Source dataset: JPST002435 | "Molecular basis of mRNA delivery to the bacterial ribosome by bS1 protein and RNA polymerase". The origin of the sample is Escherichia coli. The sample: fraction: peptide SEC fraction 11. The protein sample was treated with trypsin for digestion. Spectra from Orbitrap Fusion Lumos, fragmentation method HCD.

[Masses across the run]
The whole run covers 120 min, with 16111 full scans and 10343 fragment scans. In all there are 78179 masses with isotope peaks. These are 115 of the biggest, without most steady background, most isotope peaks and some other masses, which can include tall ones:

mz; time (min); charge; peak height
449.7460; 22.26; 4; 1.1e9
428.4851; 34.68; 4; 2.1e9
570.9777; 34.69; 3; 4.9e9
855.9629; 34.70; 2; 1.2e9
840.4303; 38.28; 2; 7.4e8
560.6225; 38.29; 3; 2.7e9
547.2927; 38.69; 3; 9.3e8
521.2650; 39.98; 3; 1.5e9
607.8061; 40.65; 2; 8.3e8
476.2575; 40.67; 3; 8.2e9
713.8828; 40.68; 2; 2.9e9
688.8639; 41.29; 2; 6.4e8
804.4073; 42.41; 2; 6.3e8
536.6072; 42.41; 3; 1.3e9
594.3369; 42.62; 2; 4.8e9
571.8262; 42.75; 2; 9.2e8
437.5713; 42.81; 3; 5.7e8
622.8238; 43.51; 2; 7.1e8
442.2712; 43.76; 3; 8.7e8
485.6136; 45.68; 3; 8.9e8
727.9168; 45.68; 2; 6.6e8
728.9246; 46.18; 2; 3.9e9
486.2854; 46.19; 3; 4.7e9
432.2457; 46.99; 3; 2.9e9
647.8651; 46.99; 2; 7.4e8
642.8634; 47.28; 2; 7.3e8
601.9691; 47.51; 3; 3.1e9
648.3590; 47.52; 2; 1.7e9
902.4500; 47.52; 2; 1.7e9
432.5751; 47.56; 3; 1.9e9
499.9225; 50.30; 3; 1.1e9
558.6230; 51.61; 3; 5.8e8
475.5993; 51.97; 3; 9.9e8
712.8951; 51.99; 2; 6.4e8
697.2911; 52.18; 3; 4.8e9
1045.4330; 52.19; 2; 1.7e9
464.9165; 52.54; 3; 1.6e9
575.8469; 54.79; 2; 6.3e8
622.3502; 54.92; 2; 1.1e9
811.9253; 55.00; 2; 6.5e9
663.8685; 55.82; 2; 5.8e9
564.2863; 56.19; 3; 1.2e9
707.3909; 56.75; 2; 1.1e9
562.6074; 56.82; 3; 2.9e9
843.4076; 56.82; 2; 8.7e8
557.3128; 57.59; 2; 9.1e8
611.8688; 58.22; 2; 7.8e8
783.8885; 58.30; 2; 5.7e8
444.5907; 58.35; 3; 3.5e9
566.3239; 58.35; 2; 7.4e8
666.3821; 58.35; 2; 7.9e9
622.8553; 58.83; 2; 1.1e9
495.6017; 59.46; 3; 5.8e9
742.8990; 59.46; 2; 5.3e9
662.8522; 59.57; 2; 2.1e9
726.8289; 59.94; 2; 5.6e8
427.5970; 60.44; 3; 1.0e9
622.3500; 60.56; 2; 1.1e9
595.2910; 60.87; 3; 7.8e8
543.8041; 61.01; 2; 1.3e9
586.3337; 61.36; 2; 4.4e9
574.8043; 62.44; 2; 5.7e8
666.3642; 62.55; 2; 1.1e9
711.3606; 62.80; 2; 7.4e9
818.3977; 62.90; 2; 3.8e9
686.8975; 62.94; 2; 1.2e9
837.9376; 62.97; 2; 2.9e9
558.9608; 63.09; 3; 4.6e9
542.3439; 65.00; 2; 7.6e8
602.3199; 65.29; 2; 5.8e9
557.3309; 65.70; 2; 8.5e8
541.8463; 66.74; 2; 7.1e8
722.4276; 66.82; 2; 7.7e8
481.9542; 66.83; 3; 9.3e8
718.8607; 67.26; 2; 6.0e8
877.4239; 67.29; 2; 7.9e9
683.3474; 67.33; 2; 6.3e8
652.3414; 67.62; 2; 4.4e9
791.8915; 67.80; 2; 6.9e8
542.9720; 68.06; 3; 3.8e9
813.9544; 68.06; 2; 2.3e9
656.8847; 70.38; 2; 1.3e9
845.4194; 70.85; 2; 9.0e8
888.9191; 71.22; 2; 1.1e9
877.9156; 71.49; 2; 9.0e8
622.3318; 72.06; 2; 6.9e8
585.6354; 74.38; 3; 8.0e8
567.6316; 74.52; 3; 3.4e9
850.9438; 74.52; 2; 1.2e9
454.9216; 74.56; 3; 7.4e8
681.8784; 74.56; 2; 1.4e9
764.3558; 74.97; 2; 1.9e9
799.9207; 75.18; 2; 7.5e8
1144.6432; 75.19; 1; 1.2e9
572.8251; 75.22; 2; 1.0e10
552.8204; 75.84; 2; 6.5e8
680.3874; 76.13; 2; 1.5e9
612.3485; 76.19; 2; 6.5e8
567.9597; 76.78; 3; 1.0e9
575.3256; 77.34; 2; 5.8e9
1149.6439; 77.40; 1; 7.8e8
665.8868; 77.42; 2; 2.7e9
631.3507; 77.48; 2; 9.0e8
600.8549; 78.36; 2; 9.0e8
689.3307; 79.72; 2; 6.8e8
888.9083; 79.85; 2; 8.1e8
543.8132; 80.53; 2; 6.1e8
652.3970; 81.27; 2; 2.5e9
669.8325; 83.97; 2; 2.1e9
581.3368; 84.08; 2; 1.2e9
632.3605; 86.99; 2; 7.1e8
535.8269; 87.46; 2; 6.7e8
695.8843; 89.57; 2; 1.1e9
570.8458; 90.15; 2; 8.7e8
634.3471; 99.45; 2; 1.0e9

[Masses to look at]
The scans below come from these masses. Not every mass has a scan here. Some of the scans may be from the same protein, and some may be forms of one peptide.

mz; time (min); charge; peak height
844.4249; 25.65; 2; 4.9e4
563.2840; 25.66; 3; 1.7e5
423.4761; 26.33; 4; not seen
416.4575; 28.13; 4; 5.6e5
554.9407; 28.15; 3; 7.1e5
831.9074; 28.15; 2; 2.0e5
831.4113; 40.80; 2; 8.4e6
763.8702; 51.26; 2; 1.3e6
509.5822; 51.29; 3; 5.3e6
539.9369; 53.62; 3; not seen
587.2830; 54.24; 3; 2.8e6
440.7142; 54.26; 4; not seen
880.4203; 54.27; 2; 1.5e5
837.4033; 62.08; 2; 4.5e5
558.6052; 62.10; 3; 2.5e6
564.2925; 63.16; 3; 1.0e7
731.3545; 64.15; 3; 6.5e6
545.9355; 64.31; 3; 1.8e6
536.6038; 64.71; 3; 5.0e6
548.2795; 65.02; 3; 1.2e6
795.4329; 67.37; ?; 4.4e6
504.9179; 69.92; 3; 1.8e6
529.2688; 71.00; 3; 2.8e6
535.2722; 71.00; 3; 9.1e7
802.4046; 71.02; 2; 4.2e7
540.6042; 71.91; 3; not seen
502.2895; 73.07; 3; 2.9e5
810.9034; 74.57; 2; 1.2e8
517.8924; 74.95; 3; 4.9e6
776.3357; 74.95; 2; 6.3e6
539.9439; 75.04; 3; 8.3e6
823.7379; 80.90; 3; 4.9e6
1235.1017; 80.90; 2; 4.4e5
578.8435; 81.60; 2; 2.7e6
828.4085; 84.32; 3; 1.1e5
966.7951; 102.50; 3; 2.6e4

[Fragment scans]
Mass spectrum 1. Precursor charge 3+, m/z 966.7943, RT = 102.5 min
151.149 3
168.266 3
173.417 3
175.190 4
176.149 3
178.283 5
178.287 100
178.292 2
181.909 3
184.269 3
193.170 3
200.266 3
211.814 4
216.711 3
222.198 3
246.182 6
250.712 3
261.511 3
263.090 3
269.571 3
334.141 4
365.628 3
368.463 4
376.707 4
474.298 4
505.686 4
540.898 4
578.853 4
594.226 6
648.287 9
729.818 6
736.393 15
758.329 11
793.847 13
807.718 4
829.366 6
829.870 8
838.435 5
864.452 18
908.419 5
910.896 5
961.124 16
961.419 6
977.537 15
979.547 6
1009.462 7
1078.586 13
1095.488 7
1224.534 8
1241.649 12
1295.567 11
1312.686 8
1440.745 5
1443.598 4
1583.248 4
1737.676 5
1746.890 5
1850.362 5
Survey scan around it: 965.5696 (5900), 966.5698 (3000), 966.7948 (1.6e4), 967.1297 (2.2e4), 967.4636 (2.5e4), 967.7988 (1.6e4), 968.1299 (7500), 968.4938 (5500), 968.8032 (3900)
Peptide call: FGEMEVW(diox)ALEAYGAAYTLQEM(ox)LTVK 85%
Peak assignments: {"y2": 246.182, "y6": 736.393, "y7": 864.452, "y8": 977.537, "y9": 1078.586, "y10": 1241.649, "y11": 1312.686, "y13": 1440.745, "b3": 334.141, "b5": 594.226, "b9": 1095.488, "b10": 1224.534, "b11": 1295.567, "prec-NH3^3": 961.124}

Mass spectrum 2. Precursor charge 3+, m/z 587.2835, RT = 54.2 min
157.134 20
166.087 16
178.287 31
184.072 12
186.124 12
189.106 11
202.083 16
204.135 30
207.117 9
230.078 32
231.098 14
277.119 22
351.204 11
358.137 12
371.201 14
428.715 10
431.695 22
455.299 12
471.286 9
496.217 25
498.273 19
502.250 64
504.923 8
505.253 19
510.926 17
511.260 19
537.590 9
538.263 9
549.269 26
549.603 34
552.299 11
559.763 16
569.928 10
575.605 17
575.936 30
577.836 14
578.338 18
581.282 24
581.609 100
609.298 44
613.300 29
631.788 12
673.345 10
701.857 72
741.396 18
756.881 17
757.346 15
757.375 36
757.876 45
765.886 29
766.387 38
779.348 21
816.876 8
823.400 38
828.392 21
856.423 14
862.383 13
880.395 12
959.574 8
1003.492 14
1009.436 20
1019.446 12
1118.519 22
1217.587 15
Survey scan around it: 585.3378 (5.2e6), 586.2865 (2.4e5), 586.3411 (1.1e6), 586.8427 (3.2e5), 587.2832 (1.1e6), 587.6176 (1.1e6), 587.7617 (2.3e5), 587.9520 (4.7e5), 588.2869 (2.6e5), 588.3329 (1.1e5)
Peptide call: NDQGKVDFDKDFFGK 99%
Peak assignments: {"y2": 204.135, "y3": 351.204, "y4": 498.273, "y5": 613.300, "y6": 741.396, "y6^2": 371.201, "y7": 856.423, "y7^2": 428.715, "y8": 1003.492, "y8^2": 502.250, "y9": 1118.519, "y9^2": 559.763, "y10": 1217.587, "y10^2": 609.298, "y11^2": 673.345, "y12^2": 701.857, "y13^2": 765.886, "y13^3": 510.926, "y14^2": 823.400, "y14^3": 549.269, "b2": 230.078, "b3": 358.137, "b7": 757.346, "b9": 1019.446, "b11^2": 631.788, "y2-H2O": 186.124, "y13-H2O^2": 756.881, "y13-NH3^2": 757.375, "a2": 202.083, "prec-H2O^3": 581.282, "prec-NH3^3": 581.609, "y13^3 iso1": 511.260, "y14^3 iso1": 549.603, "y13-NH3^2 iso1": 757.876, "y13^2 iso1": 766.387}

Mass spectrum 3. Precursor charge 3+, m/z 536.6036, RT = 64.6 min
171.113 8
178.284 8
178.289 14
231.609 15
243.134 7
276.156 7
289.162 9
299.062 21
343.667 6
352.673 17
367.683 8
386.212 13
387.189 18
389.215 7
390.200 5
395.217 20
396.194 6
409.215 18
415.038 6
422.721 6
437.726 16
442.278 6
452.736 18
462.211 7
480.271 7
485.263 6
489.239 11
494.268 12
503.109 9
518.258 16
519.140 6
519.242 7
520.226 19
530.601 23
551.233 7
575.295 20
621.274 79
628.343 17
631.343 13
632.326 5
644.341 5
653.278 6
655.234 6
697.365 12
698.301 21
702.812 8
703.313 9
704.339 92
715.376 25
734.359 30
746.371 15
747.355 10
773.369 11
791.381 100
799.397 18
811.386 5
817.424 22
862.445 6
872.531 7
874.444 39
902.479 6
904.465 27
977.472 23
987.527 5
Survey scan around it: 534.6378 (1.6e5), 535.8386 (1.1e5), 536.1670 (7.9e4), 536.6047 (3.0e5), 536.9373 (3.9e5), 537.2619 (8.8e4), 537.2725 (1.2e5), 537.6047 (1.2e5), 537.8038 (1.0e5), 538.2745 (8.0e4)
Peptide call: DRW(kyn)LELGLTDEEK 85%
Peak assignments: {"y2": 276.156, "y4": 520.226, "y5": 621.274, "y6": 734.359, "y6^2": 367.683, "y7": 791.381, "y7^2": 396.194, "y8": 904.465, "y8^2": 452.736, "b3": 462.211, "b3^2": 231.609, "b4": 575.295, "b5": 704.339, "b5^2": 352.673, "b6": 817.424, "b6^2": 409.215, "b7": 874.444, "b7^2": 437.726, "b8": 987.527, "b8^2": 494.268, "y3-H2O": 387.189, "y7-H2O": 773.369, "b5-H2O^2": 343.667, "b8-H2O^2": 485.263, "prec-H2O^3": 530.601, "internal-LG": 171.113, "internal-LE": 243.134}

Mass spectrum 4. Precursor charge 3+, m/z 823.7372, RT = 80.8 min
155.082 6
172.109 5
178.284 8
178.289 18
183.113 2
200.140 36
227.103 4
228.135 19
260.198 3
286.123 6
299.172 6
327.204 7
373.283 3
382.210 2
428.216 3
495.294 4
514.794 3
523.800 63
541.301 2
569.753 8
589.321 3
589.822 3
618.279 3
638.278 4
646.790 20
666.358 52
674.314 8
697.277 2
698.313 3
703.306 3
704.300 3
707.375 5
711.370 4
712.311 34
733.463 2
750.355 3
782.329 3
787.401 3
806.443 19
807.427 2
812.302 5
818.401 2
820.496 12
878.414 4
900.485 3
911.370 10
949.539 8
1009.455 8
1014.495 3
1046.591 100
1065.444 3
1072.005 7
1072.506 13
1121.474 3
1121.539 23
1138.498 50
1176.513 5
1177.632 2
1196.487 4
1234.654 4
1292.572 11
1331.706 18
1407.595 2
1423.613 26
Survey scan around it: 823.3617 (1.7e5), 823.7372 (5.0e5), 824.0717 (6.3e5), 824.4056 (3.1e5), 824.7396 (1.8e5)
Peptide call: NIVDGNHQMEPGMPESFNVLLK 99%
Peak assignments: {"y2": 260.198, "y3": 373.283, "y6": 733.463, "y7": 820.496, "y8": 949.539, "y9": 1046.591, "y9^2": 523.800, "y10": 1177.632, "y10^2": 589.321, "y11": 1234.654, "y12": 1331.706, "y12^2": 666.358, "y18^2": 1014.495, "y19^2": 1072.005, "y20^2": 1121.539, "b2": 228.135, "b3": 327.204, "b7": 750.355, "b8": 878.414, "b9": 1009.455, "b10": 1138.498, "b10^2": 569.753, "b11^2": 618.279, "b12": 1292.572, "b12^2": 646.790, "b13": 1423.613, "b13^2": 712.311, "y9-H2O^2": 514.794, "y14-H2O^2": 787.401, "b10-NH3": 1121.474, "b12-NH3^2": 638.278, "b13-H2O^2": 703.306, "a2": 200.140, "internal-PG": 155.082, "internal-EP": 227.103, "internal-PGM": 286.123, "internal-PESFNV": 674.314, "y10^2 iso1": 589.822, "y19^2 iso1": 1072.506}

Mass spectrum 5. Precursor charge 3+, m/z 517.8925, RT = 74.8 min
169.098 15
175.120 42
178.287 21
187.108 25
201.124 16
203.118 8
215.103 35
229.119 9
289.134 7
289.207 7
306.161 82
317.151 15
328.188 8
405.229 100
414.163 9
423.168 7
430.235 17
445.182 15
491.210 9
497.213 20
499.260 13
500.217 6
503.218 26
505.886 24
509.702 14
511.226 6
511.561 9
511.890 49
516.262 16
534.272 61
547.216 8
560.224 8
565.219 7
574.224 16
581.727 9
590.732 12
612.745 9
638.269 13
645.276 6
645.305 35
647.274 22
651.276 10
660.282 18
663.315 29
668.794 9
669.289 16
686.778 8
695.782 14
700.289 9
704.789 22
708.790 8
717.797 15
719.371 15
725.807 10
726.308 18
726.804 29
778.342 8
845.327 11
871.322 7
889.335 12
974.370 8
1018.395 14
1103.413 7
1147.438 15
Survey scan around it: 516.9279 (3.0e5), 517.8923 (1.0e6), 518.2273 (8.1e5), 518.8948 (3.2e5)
Peptide call: VDLSTFSDEEVMR plus an aluminium ion in place of three protons (+23.958 Da), site not determined 90%
Peak assignments: {"y1": 175.120, "y2": 306.161, "y3": 405.229, "y3^2": 203.118, "y4": 534.272, "y5": 663.315, "y10^2": 612.745, "y11^2": 669.289, "y12^2": 726.804, "b2": 215.103, "b3": 328.188, "b9": 1018.395, "b10": 1147.438, "y2-NH3": 289.134, "y4-H2O": 516.262, "y5-H2O": 645.305, "y7-H2O": 871.322, "y8-H2O^2": 509.702, "y9-H2O^2": 560.224, "y11-H2O^2": 660.282, "y12-H2O^2": 717.797, "a2": 187.108, "prec-H2O^3": 511.890, "internal-LS": 201.124, "internal-DL": 229.119}

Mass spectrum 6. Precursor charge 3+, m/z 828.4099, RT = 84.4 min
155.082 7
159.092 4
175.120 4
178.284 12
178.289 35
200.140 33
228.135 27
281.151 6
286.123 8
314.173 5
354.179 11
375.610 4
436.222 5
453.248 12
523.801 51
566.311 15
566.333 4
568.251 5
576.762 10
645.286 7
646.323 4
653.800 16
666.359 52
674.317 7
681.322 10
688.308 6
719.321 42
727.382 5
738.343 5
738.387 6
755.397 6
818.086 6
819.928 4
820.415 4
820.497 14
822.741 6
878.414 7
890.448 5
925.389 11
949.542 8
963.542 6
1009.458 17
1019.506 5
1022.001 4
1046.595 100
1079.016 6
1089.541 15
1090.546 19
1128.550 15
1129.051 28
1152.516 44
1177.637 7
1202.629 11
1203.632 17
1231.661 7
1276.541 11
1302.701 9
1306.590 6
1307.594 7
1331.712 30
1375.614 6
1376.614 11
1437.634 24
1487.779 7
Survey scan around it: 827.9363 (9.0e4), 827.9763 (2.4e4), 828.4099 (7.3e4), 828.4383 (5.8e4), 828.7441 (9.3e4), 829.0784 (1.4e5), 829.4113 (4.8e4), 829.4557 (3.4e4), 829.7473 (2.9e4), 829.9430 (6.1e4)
Peptide call: NIVDGNHQME(me)PGMPESFNVLLK 40%
Peak assignments: {"y7": 820.497, "y8": 949.542, "y9": 1046.595, "y9^2": 523.801, "y10": 1177.637, "y12": 1331.712, "y12^2": 666.359, "y19^2": 1079.016, "y20^2": 1128.550, "b2": 228.135, "b8": 878.414, "b9": 1009.458, "b10": 1152.516, "b10^2": 576.762, "b12": 1306.590, "b12^2": 653.800, "b13": 1437.634, "b13^2": 719.321, "b10-NH3^2": 568.251, "b12-NH3^2": 645.286, "a2": 200.140, "prec-NH3^3": 822.741, "internal-PG": 155.082, "internal-PGM": 286.123, "internal-PESFNV": 674.317, "y20^2 iso1": 1129.051, "b12 iso1": 1307.594}

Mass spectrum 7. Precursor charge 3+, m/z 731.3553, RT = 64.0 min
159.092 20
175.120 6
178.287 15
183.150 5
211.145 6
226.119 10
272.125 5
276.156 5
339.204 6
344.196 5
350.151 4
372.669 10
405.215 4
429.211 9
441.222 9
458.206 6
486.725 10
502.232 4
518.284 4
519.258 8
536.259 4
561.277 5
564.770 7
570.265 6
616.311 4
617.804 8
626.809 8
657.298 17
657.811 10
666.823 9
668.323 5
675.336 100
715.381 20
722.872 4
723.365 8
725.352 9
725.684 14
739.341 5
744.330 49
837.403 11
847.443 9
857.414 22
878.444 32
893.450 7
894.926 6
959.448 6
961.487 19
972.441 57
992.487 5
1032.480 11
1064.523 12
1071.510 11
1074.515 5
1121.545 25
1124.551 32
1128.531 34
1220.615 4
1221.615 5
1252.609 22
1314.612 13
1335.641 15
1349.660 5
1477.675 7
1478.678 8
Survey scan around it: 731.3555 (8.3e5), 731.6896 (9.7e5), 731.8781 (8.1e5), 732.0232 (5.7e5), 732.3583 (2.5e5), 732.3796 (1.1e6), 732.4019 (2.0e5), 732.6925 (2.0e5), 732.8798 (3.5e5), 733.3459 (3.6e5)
Peptide call: KFENPVYWGVDLSSEHER 99%
Peak assignments: {"y1": 175.120, "y3": 441.222, "y4": 570.265, "y5": 657.298, "y6": 744.330, "y6^2": 372.669, "y7": 857.414, "y7^2": 429.211, "y8": 972.441, "y8^2": 486.725, "y9": 1071.510, "y9^2": 536.259, "y10": 1128.531, "y10^2": 564.770, "y11": 1314.612, "y11^2": 657.811, "y12": 1477.675, "y12^2": 739.341, "y14^2": 837.403, "y17^2": 1032.480, "b3": 405.215, "b4": 519.258, "b5": 616.311, "b6": 715.381, "b7": 878.444, "b8": 1064.523, "b9": 1121.545, "b9^2": 561.277, "b10": 1220.615, "b11": 1335.641, "b11^2": 668.323, "b4-NH3": 502.232, "prec-H2O^3": 725.352, "prec-NH3^3": 725.684, "internal-GVD": 272.125, "internal-YW": 350.151, "internal-WGVD": 458.206, "imm W": 159.092, "b10 iso1": 1221.615, "y12 iso1": 1478.678}

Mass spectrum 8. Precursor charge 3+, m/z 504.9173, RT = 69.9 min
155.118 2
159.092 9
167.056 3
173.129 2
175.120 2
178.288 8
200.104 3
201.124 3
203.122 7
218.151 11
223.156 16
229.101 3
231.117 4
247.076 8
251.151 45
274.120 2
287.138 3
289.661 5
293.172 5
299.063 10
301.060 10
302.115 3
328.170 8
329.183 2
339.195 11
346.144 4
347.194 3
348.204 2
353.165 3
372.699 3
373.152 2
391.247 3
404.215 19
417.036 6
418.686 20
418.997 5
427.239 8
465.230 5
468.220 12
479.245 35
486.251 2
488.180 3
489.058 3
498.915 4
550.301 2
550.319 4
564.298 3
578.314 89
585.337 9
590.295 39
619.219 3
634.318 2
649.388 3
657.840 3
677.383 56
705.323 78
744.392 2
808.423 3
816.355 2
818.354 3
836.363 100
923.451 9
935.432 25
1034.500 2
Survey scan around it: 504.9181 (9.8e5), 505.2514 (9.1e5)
Peptide call: HIPMVVMDWGEAK 99%
Peak assignments: {"y2": 218.151, "y3": 347.194, "y4": 404.215, "y5": 590.295, "y6": 705.323, "y6^2": 353.165, "y7": 836.363, "y7^2": 418.686, "y8": 935.432, "y8^2": 468.220, "y9": 1034.500, "b2": 251.151, "b3": 348.204, "b4": 479.245, "b5": 578.314, "b5^2": 289.661, "b6": 677.383, "b6^2": 339.195, "b7": 808.423, "b8": 923.451, "y2-NH3": 201.124, "y3-H2O": 329.183, "y5-NH3^2": 287.138, "y7-H2O": 818.354, "a2": 223.156, "a5": 550.319, "a6": 649.388, "prec-H2O^3": 498.915, "internal-MV-CO": 203.122, "internal-PM": 229.101, "internal-MV": 231.117, "internal-MD": 247.076, "internal-DW-CO": 274.120, "internal-DW": 302.115, "internal-PMV": 328.170, "internal-VMD": 346.144, "internal-WGE": 373.152, "internal-PMVV": 427.239, "internal-DWGE": 488.180, "imm W": 159.092}

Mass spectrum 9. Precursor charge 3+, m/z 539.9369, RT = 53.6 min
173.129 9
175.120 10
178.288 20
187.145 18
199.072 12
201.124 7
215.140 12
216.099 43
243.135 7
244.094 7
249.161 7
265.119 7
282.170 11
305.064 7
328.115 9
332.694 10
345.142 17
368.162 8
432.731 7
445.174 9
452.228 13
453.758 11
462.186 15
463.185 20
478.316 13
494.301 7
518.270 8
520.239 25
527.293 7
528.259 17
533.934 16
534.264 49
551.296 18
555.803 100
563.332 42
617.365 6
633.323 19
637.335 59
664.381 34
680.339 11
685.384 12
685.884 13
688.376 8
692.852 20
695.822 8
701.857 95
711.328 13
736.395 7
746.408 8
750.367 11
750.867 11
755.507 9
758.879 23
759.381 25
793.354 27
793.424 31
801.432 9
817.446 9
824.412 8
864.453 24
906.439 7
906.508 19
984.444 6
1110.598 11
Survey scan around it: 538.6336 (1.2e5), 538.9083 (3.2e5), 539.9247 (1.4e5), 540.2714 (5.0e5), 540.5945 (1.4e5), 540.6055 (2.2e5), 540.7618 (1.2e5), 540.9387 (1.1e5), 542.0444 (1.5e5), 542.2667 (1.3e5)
Peptide call: TNEYGFLETPYRK 99%
Peak assignments: {"y4": 563.332, "y4^2": 282.170, "y5": 664.381, "y5^2": 332.694, "y6": 793.424, "y7": 906.508, "y7^2": 453.758, "y8^2": 527.293, "y9": 1110.598, "y9^2": 555.803, "y10^2": 637.335, "y11^2": 701.857, "y12^2": 758.879, "b2": 216.099, "b3": 345.142, "y11-H2O^2": 692.852, "y12-NH3^2": 750.367, "b2-NH3": 199.072, "b3-NH3": 328.115, "prec-H2O^3": 533.934, "prec-NH3^3": 534.264, "internal-LE-CO": 215.140, "internal-LE": 243.135, "internal-NE": 244.094, "internal-YGF": 368.162, "y12-NH3^2 iso1": 750.867, "y12^2 iso1": 759.381}

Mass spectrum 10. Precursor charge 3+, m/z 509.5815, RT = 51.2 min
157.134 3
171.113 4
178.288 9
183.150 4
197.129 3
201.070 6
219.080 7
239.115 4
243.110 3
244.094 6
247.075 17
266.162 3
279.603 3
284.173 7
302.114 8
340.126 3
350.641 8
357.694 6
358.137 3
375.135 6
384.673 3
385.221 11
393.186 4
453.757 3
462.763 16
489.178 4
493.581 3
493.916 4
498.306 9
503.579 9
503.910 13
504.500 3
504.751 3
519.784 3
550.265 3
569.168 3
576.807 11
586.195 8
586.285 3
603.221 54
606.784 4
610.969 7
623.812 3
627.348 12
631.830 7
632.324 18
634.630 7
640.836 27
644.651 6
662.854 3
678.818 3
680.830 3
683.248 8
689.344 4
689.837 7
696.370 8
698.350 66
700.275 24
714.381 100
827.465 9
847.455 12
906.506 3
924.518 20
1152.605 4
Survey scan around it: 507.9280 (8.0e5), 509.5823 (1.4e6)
Peptide call: MDQNNPLSEITHK 99%
Peak assignments: {"y2": 284.173, "y3": 385.221, "y4": 498.306, "y5": 627.348, "y6": 714.381, "y6^2": 357.694, "y7": 827.465, "y8": 924.518, "y8^2": 462.763, "y9^2": 519.784, "y10": 1152.605, "y10^2": 576.807, "y11^2": 640.836, "y12^2": 698.350, "b2": 247.075, "b3": 375.135, "b4": 489.178, "b5": 603.221, "b6": 700.275, "y2-H2O": 266.162, "y6-H2O": 696.370, "y8-H2O": 906.506, "y8-H2O^2": 453.757, "y11-H2O^2": 631.830, "y11-NH3^2": 632.324, "y12-H2O^2": 689.344, "y12-NH3^2": 689.837, "b5-NH3": 586.195, "b6-NH3": 683.248, "a2": 219.080, "prec-H2O^3": 503.579, "prec-NH3^3": 503.910, "internal-TH": 239.115, "internal-QN": 243.110, "internal-DQ": 244.094, "internal-DQN": 358.137}

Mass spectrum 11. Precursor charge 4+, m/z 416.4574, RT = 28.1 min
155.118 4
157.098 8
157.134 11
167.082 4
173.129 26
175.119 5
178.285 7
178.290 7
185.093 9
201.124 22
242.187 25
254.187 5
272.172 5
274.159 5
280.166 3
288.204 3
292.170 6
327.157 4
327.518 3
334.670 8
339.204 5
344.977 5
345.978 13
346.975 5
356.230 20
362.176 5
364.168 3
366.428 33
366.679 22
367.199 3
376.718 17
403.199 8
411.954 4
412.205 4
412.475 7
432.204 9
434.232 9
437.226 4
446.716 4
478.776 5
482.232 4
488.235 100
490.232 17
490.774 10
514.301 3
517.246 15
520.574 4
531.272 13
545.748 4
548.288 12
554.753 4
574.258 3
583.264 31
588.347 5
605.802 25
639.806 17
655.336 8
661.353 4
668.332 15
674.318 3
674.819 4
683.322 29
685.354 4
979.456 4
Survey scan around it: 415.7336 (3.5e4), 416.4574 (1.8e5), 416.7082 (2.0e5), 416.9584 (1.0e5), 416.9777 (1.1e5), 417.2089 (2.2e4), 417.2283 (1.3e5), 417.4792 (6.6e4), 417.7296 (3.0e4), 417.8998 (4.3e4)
Peptide call: LSPSLGESSHHVC(cam)PR 99%
Peak assignments: {"y1": 175.119, "y2": 272.172, "y3": 432.204, "y4": 531.272, "y5": 668.332, "y5^2": 334.670, "y6^2": 403.199, "y7^2": 446.716, "y8": 979.456, "y8^2": 490.232, "y8^3": 327.157, "y9^2": 554.753, "y10^2": 583.264, "y11^2": 639.806, "y12^2": 683.322, "y13^3": 488.235, "y13^4": 366.428, "y14^3": 517.246, "b2": 201.124, "y9-H2O^2": 545.748, "y10-H2O^2": 574.258, "y12-H2O^2": 674.318, "b3-H2O": 280.166, "b4-H2O": 367.199, "a2": 173.129, "prec-H2O^4": 411.954, "internal-SP-CO": 157.098, "internal-SP-H2O": 167.082, "internal-SP": 185.093, "y13^4 iso1": 366.679, "prec-H2O^4 iso1": 412.205, "y12-H2O^2 iso1": 674.819}

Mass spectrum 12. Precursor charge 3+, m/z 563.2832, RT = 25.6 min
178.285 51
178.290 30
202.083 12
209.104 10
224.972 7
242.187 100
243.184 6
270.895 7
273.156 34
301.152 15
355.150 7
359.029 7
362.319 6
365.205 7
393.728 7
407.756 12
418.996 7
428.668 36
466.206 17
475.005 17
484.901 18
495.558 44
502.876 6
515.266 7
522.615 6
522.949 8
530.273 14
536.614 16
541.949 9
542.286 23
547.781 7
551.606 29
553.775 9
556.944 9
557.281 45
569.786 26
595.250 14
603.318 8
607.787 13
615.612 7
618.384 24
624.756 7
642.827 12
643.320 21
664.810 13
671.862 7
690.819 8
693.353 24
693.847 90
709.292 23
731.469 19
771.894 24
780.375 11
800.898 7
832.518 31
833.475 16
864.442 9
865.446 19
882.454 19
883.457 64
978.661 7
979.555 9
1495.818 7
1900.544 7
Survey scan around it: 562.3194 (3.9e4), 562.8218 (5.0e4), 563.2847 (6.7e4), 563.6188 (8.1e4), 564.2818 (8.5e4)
Peptide call: HAEQENM(ox)TLTELKK 99%
Peak assignments: {"y5": 618.384, "y6": 731.469, "y7": 832.518, "y8": 979.555, "b2": 209.104, "b4": 466.206, "b5": 595.250, "b6": 709.292, "b6^2": 355.150, "b7^2": 428.668, "y7-H2O^2": 407.756, "prec-CH4SO^3": 541.949, "prec-H2O^3": 557.281}

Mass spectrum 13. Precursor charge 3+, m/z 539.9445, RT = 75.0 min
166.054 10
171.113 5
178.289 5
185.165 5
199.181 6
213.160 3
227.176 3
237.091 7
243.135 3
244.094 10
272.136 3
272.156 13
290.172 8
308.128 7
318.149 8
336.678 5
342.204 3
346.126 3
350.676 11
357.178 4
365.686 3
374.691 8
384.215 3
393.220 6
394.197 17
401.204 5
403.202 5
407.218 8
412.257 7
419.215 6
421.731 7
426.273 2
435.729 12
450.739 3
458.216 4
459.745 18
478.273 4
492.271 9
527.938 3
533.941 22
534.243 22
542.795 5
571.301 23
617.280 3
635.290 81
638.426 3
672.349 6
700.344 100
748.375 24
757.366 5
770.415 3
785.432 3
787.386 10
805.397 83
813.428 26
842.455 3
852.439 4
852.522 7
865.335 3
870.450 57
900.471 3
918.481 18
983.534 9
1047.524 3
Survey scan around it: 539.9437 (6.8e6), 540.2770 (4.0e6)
Peptide call: DRWLELGLTDEE(me)K 85%
Peak assignments: {"y2": 290.172, "y3": 419.215, "y4": 534.243, "y5": 635.290, "y5^2": 318.149, "y6": 748.375, "y6^2": 374.691, "y7": 805.397, "y7^2": 403.202, "y8": 918.481, "y8^2": 459.745, "y9": 1047.524, "b2": 272.136, "b3": 458.216, "b4": 571.301, "b5": 700.344, "b5^2": 350.676, "b6": 813.428, "b6^2": 407.218, "b7": 870.450, "b7^2": 435.729, "b8": 983.534, "b8^2": 492.271, "b9^2": 542.795, "y3-H2O": 401.204, "y5-H2O": 617.280, "y6-H2O^2": 365.686, "y7-H2O": 787.386, "y7-H2O^2": 394.197, "y8-H2O": 900.471, "y8-H2O^2": 450.739, "b7-H2O": 852.439, "a5": 672.349, "a6": 785.432, "a7": 842.455, "prec-H2O^3": 533.941, "internal-LG": 171.113, "internal-LE": 243.135, "internal-TDE": 346.126}

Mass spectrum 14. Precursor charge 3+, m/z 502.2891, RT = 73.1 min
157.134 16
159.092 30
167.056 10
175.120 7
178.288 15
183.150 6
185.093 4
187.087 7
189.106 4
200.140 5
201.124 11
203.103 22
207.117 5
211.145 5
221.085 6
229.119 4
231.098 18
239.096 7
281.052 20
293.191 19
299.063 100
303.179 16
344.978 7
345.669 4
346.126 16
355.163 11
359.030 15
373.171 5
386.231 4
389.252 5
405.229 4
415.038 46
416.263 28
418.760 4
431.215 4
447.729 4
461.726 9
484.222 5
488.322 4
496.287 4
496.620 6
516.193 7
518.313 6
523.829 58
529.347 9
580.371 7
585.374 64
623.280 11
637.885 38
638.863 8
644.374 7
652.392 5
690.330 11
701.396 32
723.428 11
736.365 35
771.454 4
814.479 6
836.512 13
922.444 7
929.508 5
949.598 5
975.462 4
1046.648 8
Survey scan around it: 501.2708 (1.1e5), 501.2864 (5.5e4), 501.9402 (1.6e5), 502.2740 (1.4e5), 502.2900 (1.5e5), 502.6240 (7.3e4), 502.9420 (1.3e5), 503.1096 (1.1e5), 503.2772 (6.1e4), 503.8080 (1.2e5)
Peptide call: TEDIPLLANHLLR 99%
Peak assignments: {"y1": 175.120, "y5": 652.392, "y6": 723.428, "y7": 836.512, "y7^2": 418.760, "y8": 949.598, "y9": 1046.648, "y9^2": 523.829, "y10^2": 580.371, "y11^2": 637.885, "b2": 231.098, "b3": 346.126, "a2": 203.103, "prec-H2O^3": 496.287, "prec-H2O^3 iso1": 496.620}

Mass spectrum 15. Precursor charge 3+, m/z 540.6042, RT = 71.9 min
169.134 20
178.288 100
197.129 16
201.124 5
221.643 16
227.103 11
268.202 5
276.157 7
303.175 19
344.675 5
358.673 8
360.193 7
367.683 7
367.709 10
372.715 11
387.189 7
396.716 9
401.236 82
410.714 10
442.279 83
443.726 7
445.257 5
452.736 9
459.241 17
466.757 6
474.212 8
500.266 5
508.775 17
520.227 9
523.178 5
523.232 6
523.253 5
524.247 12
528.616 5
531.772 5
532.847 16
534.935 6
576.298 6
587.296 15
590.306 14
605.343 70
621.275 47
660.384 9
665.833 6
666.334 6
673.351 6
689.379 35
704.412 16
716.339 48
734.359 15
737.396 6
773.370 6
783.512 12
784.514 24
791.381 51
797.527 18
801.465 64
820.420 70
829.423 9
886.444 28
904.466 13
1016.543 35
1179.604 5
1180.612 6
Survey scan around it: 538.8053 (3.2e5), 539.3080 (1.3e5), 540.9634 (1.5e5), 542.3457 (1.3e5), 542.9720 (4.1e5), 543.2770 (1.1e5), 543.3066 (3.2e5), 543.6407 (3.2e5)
Relative to scan 3, the neutral mass is about 12.00 Da heavier. The peaks in common include scan 3's y2, y4, y5, y6, y6^2, y7, y8 and y8^2. Moved by the same mass, divided by the ion's charge: that scan's b3 to 474.212, b4 to 587.296, b5 to 716.339, b5^2 to 358.673, b6 to 829.423.
Peptide call: DRW(ox)LELGLTDEEK 70%
Peak assignments: {"y2": 276.157, "y4": 520.227, "y5": 621.275, "y6": 734.359, "y6^2": 367.683, "y7": 791.381, "y8": 904.466, "y8^2": 452.736, "b3": 474.212, "b4": 587.296, "b5": 716.339, "b5^2": 358.673, "b6": 829.423, "b7": 886.444, "b7^2": 443.726, "b8^2": 500.266, "y3-H2O": 387.189, "y7-H2O": 773.370, "y11-H2O^2": 665.833, "y11-H2O^2 iso1": 666.334}

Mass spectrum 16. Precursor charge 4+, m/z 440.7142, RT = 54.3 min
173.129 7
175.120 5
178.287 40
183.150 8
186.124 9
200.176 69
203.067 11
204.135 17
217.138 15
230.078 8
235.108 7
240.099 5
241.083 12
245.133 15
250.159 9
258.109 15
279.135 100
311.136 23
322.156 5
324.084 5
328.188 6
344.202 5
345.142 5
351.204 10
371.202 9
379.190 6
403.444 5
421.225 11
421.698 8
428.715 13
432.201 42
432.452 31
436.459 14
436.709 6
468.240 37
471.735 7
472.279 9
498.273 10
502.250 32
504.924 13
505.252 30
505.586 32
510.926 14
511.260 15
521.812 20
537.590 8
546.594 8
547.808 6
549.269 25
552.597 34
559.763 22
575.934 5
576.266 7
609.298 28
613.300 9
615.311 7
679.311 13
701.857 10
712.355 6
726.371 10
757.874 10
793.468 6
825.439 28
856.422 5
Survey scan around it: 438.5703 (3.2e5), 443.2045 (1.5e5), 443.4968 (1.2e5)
Same neutral mass as scan 2, at another charge and at about the same time. Shared peaks include scan 2's y7, y7^2, y8^2, y9^2, y10^2, y12^2, y13^3 and y14^3.
Peptide call: NDQGKVDFDKDFFGK 99%
Peak assignments: {"y2": 204.135, "y3": 351.204, "y4": 498.273, "y5": 613.300, "y6^2": 371.202, "y7": 856.422, "y7^2": 428.715, "y8^2": 502.250, "y9^2": 559.763, "y10^2": 609.298, "y12^2": 701.857, "y12^3": 468.240, "y13^3": 510.926, "y14^3": 549.269, "b2": 230.078, "y2-H2O": 186.124, "prec-NH3^4": 436.459, "prec-NH3^4 iso1": 436.709, "y13^3 iso1": 511.260}

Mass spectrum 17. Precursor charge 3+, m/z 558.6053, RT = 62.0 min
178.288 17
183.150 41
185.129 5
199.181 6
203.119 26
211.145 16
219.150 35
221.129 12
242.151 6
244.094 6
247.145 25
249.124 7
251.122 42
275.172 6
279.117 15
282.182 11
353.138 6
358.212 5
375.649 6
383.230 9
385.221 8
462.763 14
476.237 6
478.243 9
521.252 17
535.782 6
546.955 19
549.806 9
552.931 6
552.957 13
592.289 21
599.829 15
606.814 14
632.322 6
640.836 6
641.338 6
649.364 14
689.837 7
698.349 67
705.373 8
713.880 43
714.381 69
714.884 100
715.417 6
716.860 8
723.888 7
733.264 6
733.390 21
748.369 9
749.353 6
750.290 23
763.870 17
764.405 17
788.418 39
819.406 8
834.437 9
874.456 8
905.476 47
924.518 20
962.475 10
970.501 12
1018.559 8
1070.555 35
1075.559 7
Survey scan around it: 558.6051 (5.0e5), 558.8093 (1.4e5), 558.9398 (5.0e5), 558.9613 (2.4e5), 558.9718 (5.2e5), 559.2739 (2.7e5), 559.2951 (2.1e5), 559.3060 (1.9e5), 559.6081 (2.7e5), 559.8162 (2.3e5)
Compared with scan 10, the neutral mass is about 147.07 Da heavier. The peaks in common include scan 10's y3, y6, y8, y8^2, y11^2 and y12^2. Moved by the same mass: that scan's b5 to 750.290 (b6 here).
Peptide call: FMDQNNPLSEITHK 90%
Peak assignments: {"y3": 385.221, "y6": 714.381, "y8": 924.518, "y8^2": 462.763, "y11^2": 640.836, "y12^2": 698.349, "y13^2": 763.870, "b2": 279.117, "b6": 750.290, "y11-NH3^2": 632.322, "y12-NH3^2": 689.837, "b6-NH3": 733.264, "a2": 251.122, "prec-NH3^3": 552.931, "y11^2 iso1": 641.338}

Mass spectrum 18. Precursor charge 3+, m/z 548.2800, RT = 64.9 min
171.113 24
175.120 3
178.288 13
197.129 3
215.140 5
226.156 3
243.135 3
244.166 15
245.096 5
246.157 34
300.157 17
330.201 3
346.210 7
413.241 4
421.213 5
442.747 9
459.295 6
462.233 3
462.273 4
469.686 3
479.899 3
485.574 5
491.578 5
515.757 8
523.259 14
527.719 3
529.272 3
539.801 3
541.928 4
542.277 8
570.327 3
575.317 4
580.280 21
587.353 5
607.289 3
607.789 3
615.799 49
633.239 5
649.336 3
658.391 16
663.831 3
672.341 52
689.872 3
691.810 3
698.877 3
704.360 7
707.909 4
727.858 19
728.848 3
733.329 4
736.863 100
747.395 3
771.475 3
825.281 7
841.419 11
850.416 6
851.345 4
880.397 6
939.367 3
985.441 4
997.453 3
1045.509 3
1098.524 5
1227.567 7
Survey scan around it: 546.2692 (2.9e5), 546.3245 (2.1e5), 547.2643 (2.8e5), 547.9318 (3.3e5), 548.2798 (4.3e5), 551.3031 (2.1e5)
Peptide call: GIELANGFHELTDAR 99%
Peak assignments: {"y1": 175.120, "y2": 246.157, "y4": 462.233, "y5": 575.317, "y6": 704.360, "y7": 841.419, "y7^2": 421.213, "y9": 1045.509, "y9^2": 523.259, "y10^2": 580.280, "y11^2": 615.799, "y12^2": 672.341, "y13^2": 736.863, "y13^3": 491.578, "y14^3": 529.272, "b2": 171.113, "b3": 300.157, "b4": 413.241, "y11-NH3^2": 607.289, "y12-NH3^2": 663.831, "y13-H2O^2": 727.858, "prec-H2O^3": 542.277, "internal-LT-H2O": 197.129, "internal-LT": 215.140, "internal-IE": 243.135, "y11-NH3^2 iso1": 607.789}

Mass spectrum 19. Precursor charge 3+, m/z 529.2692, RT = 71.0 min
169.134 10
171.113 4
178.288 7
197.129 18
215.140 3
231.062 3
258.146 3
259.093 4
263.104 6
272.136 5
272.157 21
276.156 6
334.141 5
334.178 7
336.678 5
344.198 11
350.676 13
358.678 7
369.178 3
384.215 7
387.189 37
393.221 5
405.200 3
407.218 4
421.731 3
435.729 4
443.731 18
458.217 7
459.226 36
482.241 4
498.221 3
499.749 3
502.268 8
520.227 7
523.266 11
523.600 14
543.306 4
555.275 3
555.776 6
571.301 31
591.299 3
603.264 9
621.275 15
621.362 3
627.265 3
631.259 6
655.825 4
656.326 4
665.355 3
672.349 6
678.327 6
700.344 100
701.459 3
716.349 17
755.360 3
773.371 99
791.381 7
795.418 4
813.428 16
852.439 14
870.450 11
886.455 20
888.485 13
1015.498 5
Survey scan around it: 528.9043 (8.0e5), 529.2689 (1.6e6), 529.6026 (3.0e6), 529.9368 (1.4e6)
Against scan 13, this peptide measures about 32.03 Da lighter. Shared peaks include scan 13's b3, b4, b5, b5^2, b6, b6^2, b7 and b7^2. Shifted by that mass, divided by the ion's charge: scan 13's y5 to 603.264, y6 to 716.349, y6^2 to 358.678, y7 to 773.371, y7^2 to 387.189.
Peptide call: DRWLELGLT(-h2o)DEEK 50%
Peak assignments: {"y2": 276.156, "y3": 405.200, "y4": 520.227, "y5": 603.264, "y6": 716.349, "y6^2": 358.678, "y7": 773.371, "y7^2": 387.189, "y8": 886.455, "y8^2": 443.731, "y9": 1015.498, "b2": 272.136, "b3": 458.217, "b4": 571.301, "b5": 700.344, "b5^2": 350.676, "b6": 813.428, "b6^2": 407.218, "b7": 870.450, "b7^2": 435.729, "b10^2": 591.299, "b11^2": 655.825, "y2-H2O": 258.146, "y7-H2O": 755.360, "b6-H2O": 795.418, "b7-H2O": 852.439, "a4": 543.306, "a5": 672.349, "prec-H2O^3": 523.266, "internal-LT(-h2o)-CO": 169.134, "internal-LG": 171.113, "internal-LT(-h2o)": 197.129, "internal-EE": 259.093, "internal-GLT(-h2o)D": 369.178, "prec-H2O^3 iso1": 523.600, "b11^2 iso1": 656.326}

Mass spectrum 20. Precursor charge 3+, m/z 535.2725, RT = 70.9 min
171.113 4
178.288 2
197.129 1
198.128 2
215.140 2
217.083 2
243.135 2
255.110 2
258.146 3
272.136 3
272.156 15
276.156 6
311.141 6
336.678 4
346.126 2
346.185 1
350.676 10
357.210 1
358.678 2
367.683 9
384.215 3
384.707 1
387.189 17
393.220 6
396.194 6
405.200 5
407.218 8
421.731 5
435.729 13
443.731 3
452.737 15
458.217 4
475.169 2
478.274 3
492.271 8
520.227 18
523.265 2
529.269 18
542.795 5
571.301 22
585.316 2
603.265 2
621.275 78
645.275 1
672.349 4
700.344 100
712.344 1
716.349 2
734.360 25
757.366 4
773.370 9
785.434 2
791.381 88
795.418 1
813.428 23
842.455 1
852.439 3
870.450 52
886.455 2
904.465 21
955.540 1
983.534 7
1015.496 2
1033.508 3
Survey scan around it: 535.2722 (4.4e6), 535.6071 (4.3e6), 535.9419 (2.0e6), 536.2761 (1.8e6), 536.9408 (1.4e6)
Compared with scan 3, the neutral mass is about 3.99 Da lighter. Recurring here: that scan's y4, y5, y6, y6^2, y7, y7^2, y8 and y8^2. Shifted by that mass, divided by the ion's charge: that scan's b3 to 458.217, b4 to 571.301, b5 to 700.344, b5^2 to 350.676, b6 to 813.428.
Peptide call: DRWLELGLTDEEK 99%
Peak assignments: {"y2": 276.156, "y3": 405.200, "y4": 520.227, "y5": 621.275, "y5^2": 311.141, "y6": 734.360, "y6^2": 367.683, "y7": 791.381, "y7^2": 396.194, "y8": 904.465, "y8^2": 452.737, "y9": 1033.508, "b2": 272.136, "b3": 458.217, "b4": 571.301, "b5": 700.344, "b5^2": 350.676, "b6": 813.428, "b6^2": 407.218, "b7": 870.450, "b7^2": 435.729, "b8": 983.534, "b8^2": 492.271, "b9^2": 542.795, "y2-H2O": 258.146, "y3-H2O": 387.189, "y5-H2O": 603.265, "y6-H2O": 716.349, "y6-H2O^2": 358.678, "y7-H2O": 773.370, "y8-H2O": 886.455, "y8-H2O^2": 443.731, "y9-H2O": 1015.496, "b2-NH3": 255.110, "b6-H2O": 795.418, "b7-H2O": 852.439, "a5": 672.349, "a6": 785.434, "a7": 842.455, "a8": 955.540, "prec-H2O^3": 529.269, "internal-LG": 171.113, "internal-LT-H2O": 197.129, "internal-LT": 215.140, "internal-TD": 217.083, "internal-LE": 243.135, "internal-TDE": 346.126, "internal-TDEE": 475.169, "internal-RWLE": 585.316}

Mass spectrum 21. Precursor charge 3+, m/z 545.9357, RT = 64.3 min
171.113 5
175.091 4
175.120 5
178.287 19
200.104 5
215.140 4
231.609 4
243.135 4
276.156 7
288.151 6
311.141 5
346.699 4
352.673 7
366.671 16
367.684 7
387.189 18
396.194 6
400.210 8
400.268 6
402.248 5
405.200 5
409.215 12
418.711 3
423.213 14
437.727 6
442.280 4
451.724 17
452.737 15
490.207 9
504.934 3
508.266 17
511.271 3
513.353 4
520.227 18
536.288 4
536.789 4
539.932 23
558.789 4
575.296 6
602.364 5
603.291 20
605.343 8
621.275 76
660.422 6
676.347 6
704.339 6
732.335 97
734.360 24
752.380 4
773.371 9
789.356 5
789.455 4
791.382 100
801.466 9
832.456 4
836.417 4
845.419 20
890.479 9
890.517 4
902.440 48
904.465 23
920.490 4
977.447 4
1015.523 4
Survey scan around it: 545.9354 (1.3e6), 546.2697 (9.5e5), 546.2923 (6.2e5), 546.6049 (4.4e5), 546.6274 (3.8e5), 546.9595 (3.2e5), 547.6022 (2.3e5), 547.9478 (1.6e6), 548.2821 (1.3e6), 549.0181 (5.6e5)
Compared with scan 20, this peptide measures about 31.99 Da heavier. Recurring here: that scan's y5, y5^2, y6, y6^2, y7, y7^2, y8 and y8^2. Moved by the same mass, divided by the ion's charge: that scan's b3 to 490.207, b4 to 603.291, b5 to 732.335, b5^2 to 366.671, b6 to 845.419.
Peptide call: DRW(diox)LELGLTDEEK 85%
Peak assignments: {"y2": 276.156, "y3": 405.200, "y4": 520.227, "y5": 621.275, "y5^2": 311.141, "y6": 734.360, "y6^2": 367.684, "y7": 791.382, "y7^2": 396.194, "y8": 904.465, "y8^2": 452.737, "b3": 490.207, "b4": 603.291, "b5": 732.335, "b5^2": 366.671, "b6": 845.419, "b6^2": 423.213, "b7": 902.440, "b7^2": 451.724, "b8": 1015.523, "b8^2": 508.266, "b9^2": 558.789, "y3-H2O": 387.189, "y7-H2O": 773.371, "y12-NH3^2": 752.380, "a4": 575.296, "a5": 704.339, "prec-H2O^3": 539.932, "internal-LG": 171.113, "internal-LT": 215.140, "internal-LE": 243.135}

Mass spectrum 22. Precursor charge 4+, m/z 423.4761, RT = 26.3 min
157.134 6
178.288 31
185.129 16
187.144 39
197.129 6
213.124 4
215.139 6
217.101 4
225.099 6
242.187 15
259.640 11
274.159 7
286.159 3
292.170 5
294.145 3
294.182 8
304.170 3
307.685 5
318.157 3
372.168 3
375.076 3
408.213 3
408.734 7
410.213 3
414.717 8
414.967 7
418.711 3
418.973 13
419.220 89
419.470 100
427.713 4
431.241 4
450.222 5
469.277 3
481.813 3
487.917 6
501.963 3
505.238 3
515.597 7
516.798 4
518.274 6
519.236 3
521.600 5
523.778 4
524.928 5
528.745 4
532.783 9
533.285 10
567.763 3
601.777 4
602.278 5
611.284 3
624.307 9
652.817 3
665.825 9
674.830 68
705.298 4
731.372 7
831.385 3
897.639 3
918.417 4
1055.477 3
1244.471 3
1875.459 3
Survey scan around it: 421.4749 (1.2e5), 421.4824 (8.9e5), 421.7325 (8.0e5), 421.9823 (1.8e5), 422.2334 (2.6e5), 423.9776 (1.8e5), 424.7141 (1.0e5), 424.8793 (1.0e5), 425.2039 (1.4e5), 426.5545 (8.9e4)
Peptide call: KTITIRDESESHFK 99%
Peak assignments: {"y2": 294.182, "y3": 431.241, "y4": 518.274, "y4^2": 259.640, "y9^2": 567.763, "y10^2": 624.307, "y11^2": 674.830, "y11^3": 450.222, "y12^2": 731.372, "y12^3": 487.917, "y13^3": 521.600, "b13^3": 515.597, "y11-H2O^2": 665.825, "b2-NH3": 213.124, "prec-H2O^4": 418.973, "prec-NH3^4": 419.220, "internal-SHF": 372.168, "prec-NH3^4 iso1": 419.470}

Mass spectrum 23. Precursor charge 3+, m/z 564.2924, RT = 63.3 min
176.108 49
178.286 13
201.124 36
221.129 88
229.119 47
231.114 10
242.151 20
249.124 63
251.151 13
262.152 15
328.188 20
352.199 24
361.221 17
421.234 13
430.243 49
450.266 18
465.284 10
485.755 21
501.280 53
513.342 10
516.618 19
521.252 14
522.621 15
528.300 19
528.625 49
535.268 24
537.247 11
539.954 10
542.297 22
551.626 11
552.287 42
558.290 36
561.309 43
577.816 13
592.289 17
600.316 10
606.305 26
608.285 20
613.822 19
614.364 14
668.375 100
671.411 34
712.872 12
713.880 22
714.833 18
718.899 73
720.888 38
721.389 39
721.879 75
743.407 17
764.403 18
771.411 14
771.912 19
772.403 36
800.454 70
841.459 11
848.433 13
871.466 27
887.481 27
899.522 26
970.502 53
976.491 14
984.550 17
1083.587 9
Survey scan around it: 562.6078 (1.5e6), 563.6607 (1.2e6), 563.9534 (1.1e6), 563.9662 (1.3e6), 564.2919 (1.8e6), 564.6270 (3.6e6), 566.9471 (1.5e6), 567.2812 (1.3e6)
Peptide call: none found

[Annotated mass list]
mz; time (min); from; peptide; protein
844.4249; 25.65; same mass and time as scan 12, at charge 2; HAEQENM(ox)TLTELKK; yqfB
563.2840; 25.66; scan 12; HAEQENM(ox)TLTELKK; yqfB
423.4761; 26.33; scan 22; KTITIRDESESHFK; yqfB
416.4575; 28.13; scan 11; LSPSLGESSHHVC(cam)PR; rne
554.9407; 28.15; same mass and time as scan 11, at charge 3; LSPSLGESSHHVC(cam)PR; rne
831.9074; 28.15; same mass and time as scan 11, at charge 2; LSPSLGESSHHVC(cam)PR; rne
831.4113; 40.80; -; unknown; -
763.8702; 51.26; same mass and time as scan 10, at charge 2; MDQNNPLSEITHK; rpoB
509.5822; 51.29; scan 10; MDQNNPLSEITHK; rpoB
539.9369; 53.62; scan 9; TNEYGFLETPYRK; rpoB
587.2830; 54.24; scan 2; NDQGKVDFDKDFFGK; asnS
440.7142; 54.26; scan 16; NDQGKVDFDKDFFGK; asnS
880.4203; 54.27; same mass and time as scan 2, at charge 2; NDQGKVDFDKDFFGK; asnS
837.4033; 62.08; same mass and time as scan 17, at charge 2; FMDQNNPLSEITHK; rpoB
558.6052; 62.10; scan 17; FMDQNNPLSEITHK; rpoB
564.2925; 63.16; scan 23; unknown; -
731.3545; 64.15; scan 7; KFENPVYWGVDLSSEHER; asnS
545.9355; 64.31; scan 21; DRW(diox)LELGLTDEEK; rpoB
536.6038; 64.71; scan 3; DRW(kyn)LELGLTDEEK; rpoB
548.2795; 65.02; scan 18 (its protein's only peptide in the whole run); GIELANGFHELTDAR; epmA (rests on one peptide)
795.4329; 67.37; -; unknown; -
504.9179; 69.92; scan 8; HIPMVVMDWGEAK; purR
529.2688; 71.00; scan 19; DRWLELGLT(-h2o)DEEK (uncertain); rpoB, if the peptide is right
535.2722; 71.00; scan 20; DRWLELGLTDEEK; rpoB
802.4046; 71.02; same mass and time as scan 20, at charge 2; DRWLELGLTDEEK; rpoB
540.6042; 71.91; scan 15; DRW(ox)LELGLTDEEK (uncertain); rpoB, if the peptide is right
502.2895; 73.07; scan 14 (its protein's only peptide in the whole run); TEDIPLLANHLLR; qseF (rests on one peptide)
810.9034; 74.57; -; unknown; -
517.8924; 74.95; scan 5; VDLSTFSDEEVMR plus an aluminium ion in place of three protons (+23.958 Da), site not determined; rpoB
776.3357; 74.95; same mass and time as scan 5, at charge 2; VDLSTFSDEEVMR plus an aluminium ion in place of three protons (+23.958 Da), site not determined; rpoB
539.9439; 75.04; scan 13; DRWLELGLTDEE(me)K; rpoB
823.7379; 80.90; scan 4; NIVDGNHQMEPGMPESFNVLLK; rpoB
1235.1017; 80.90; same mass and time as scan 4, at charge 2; NIVDGNHQMEPGMPESFNVLLK; rpoB
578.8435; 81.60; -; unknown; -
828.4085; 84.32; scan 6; NIVDGNHQME(me)PGMPESFNVLLK (only a guess); rpoB, if the peptide is right
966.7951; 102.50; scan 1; FGEMEVW(diox)ALEAYGAAYTLQEM(ox)LTVK; rpoB

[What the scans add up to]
- Scans 1, 3, 4, 5, 9, 10, 13, 17, 20 and 21: 7 peptides of DNA-directed RNA polymerase subunit beta (rpoB, P0A8V4). These scans cover residues 514-527, 581-593, 995-1007, 1159-1171, 1270-1294 and 1307-1328 of its 1342 residues. Scans 6, 15 and 19 may belong here too.
- Scans 2, 7 and 16: 2 peptides of Asparagine--tRNA ligase (asnS, P58694). These scans cover residues 190-204 and 326-343 of its 466 residues.
- Scans 12 and 22: 2 peptides of N(4)-acetylcytidine amidohydrolase (yqfB, P67604). These scans cover residues 21-34 and 70-83 of its 103 residues.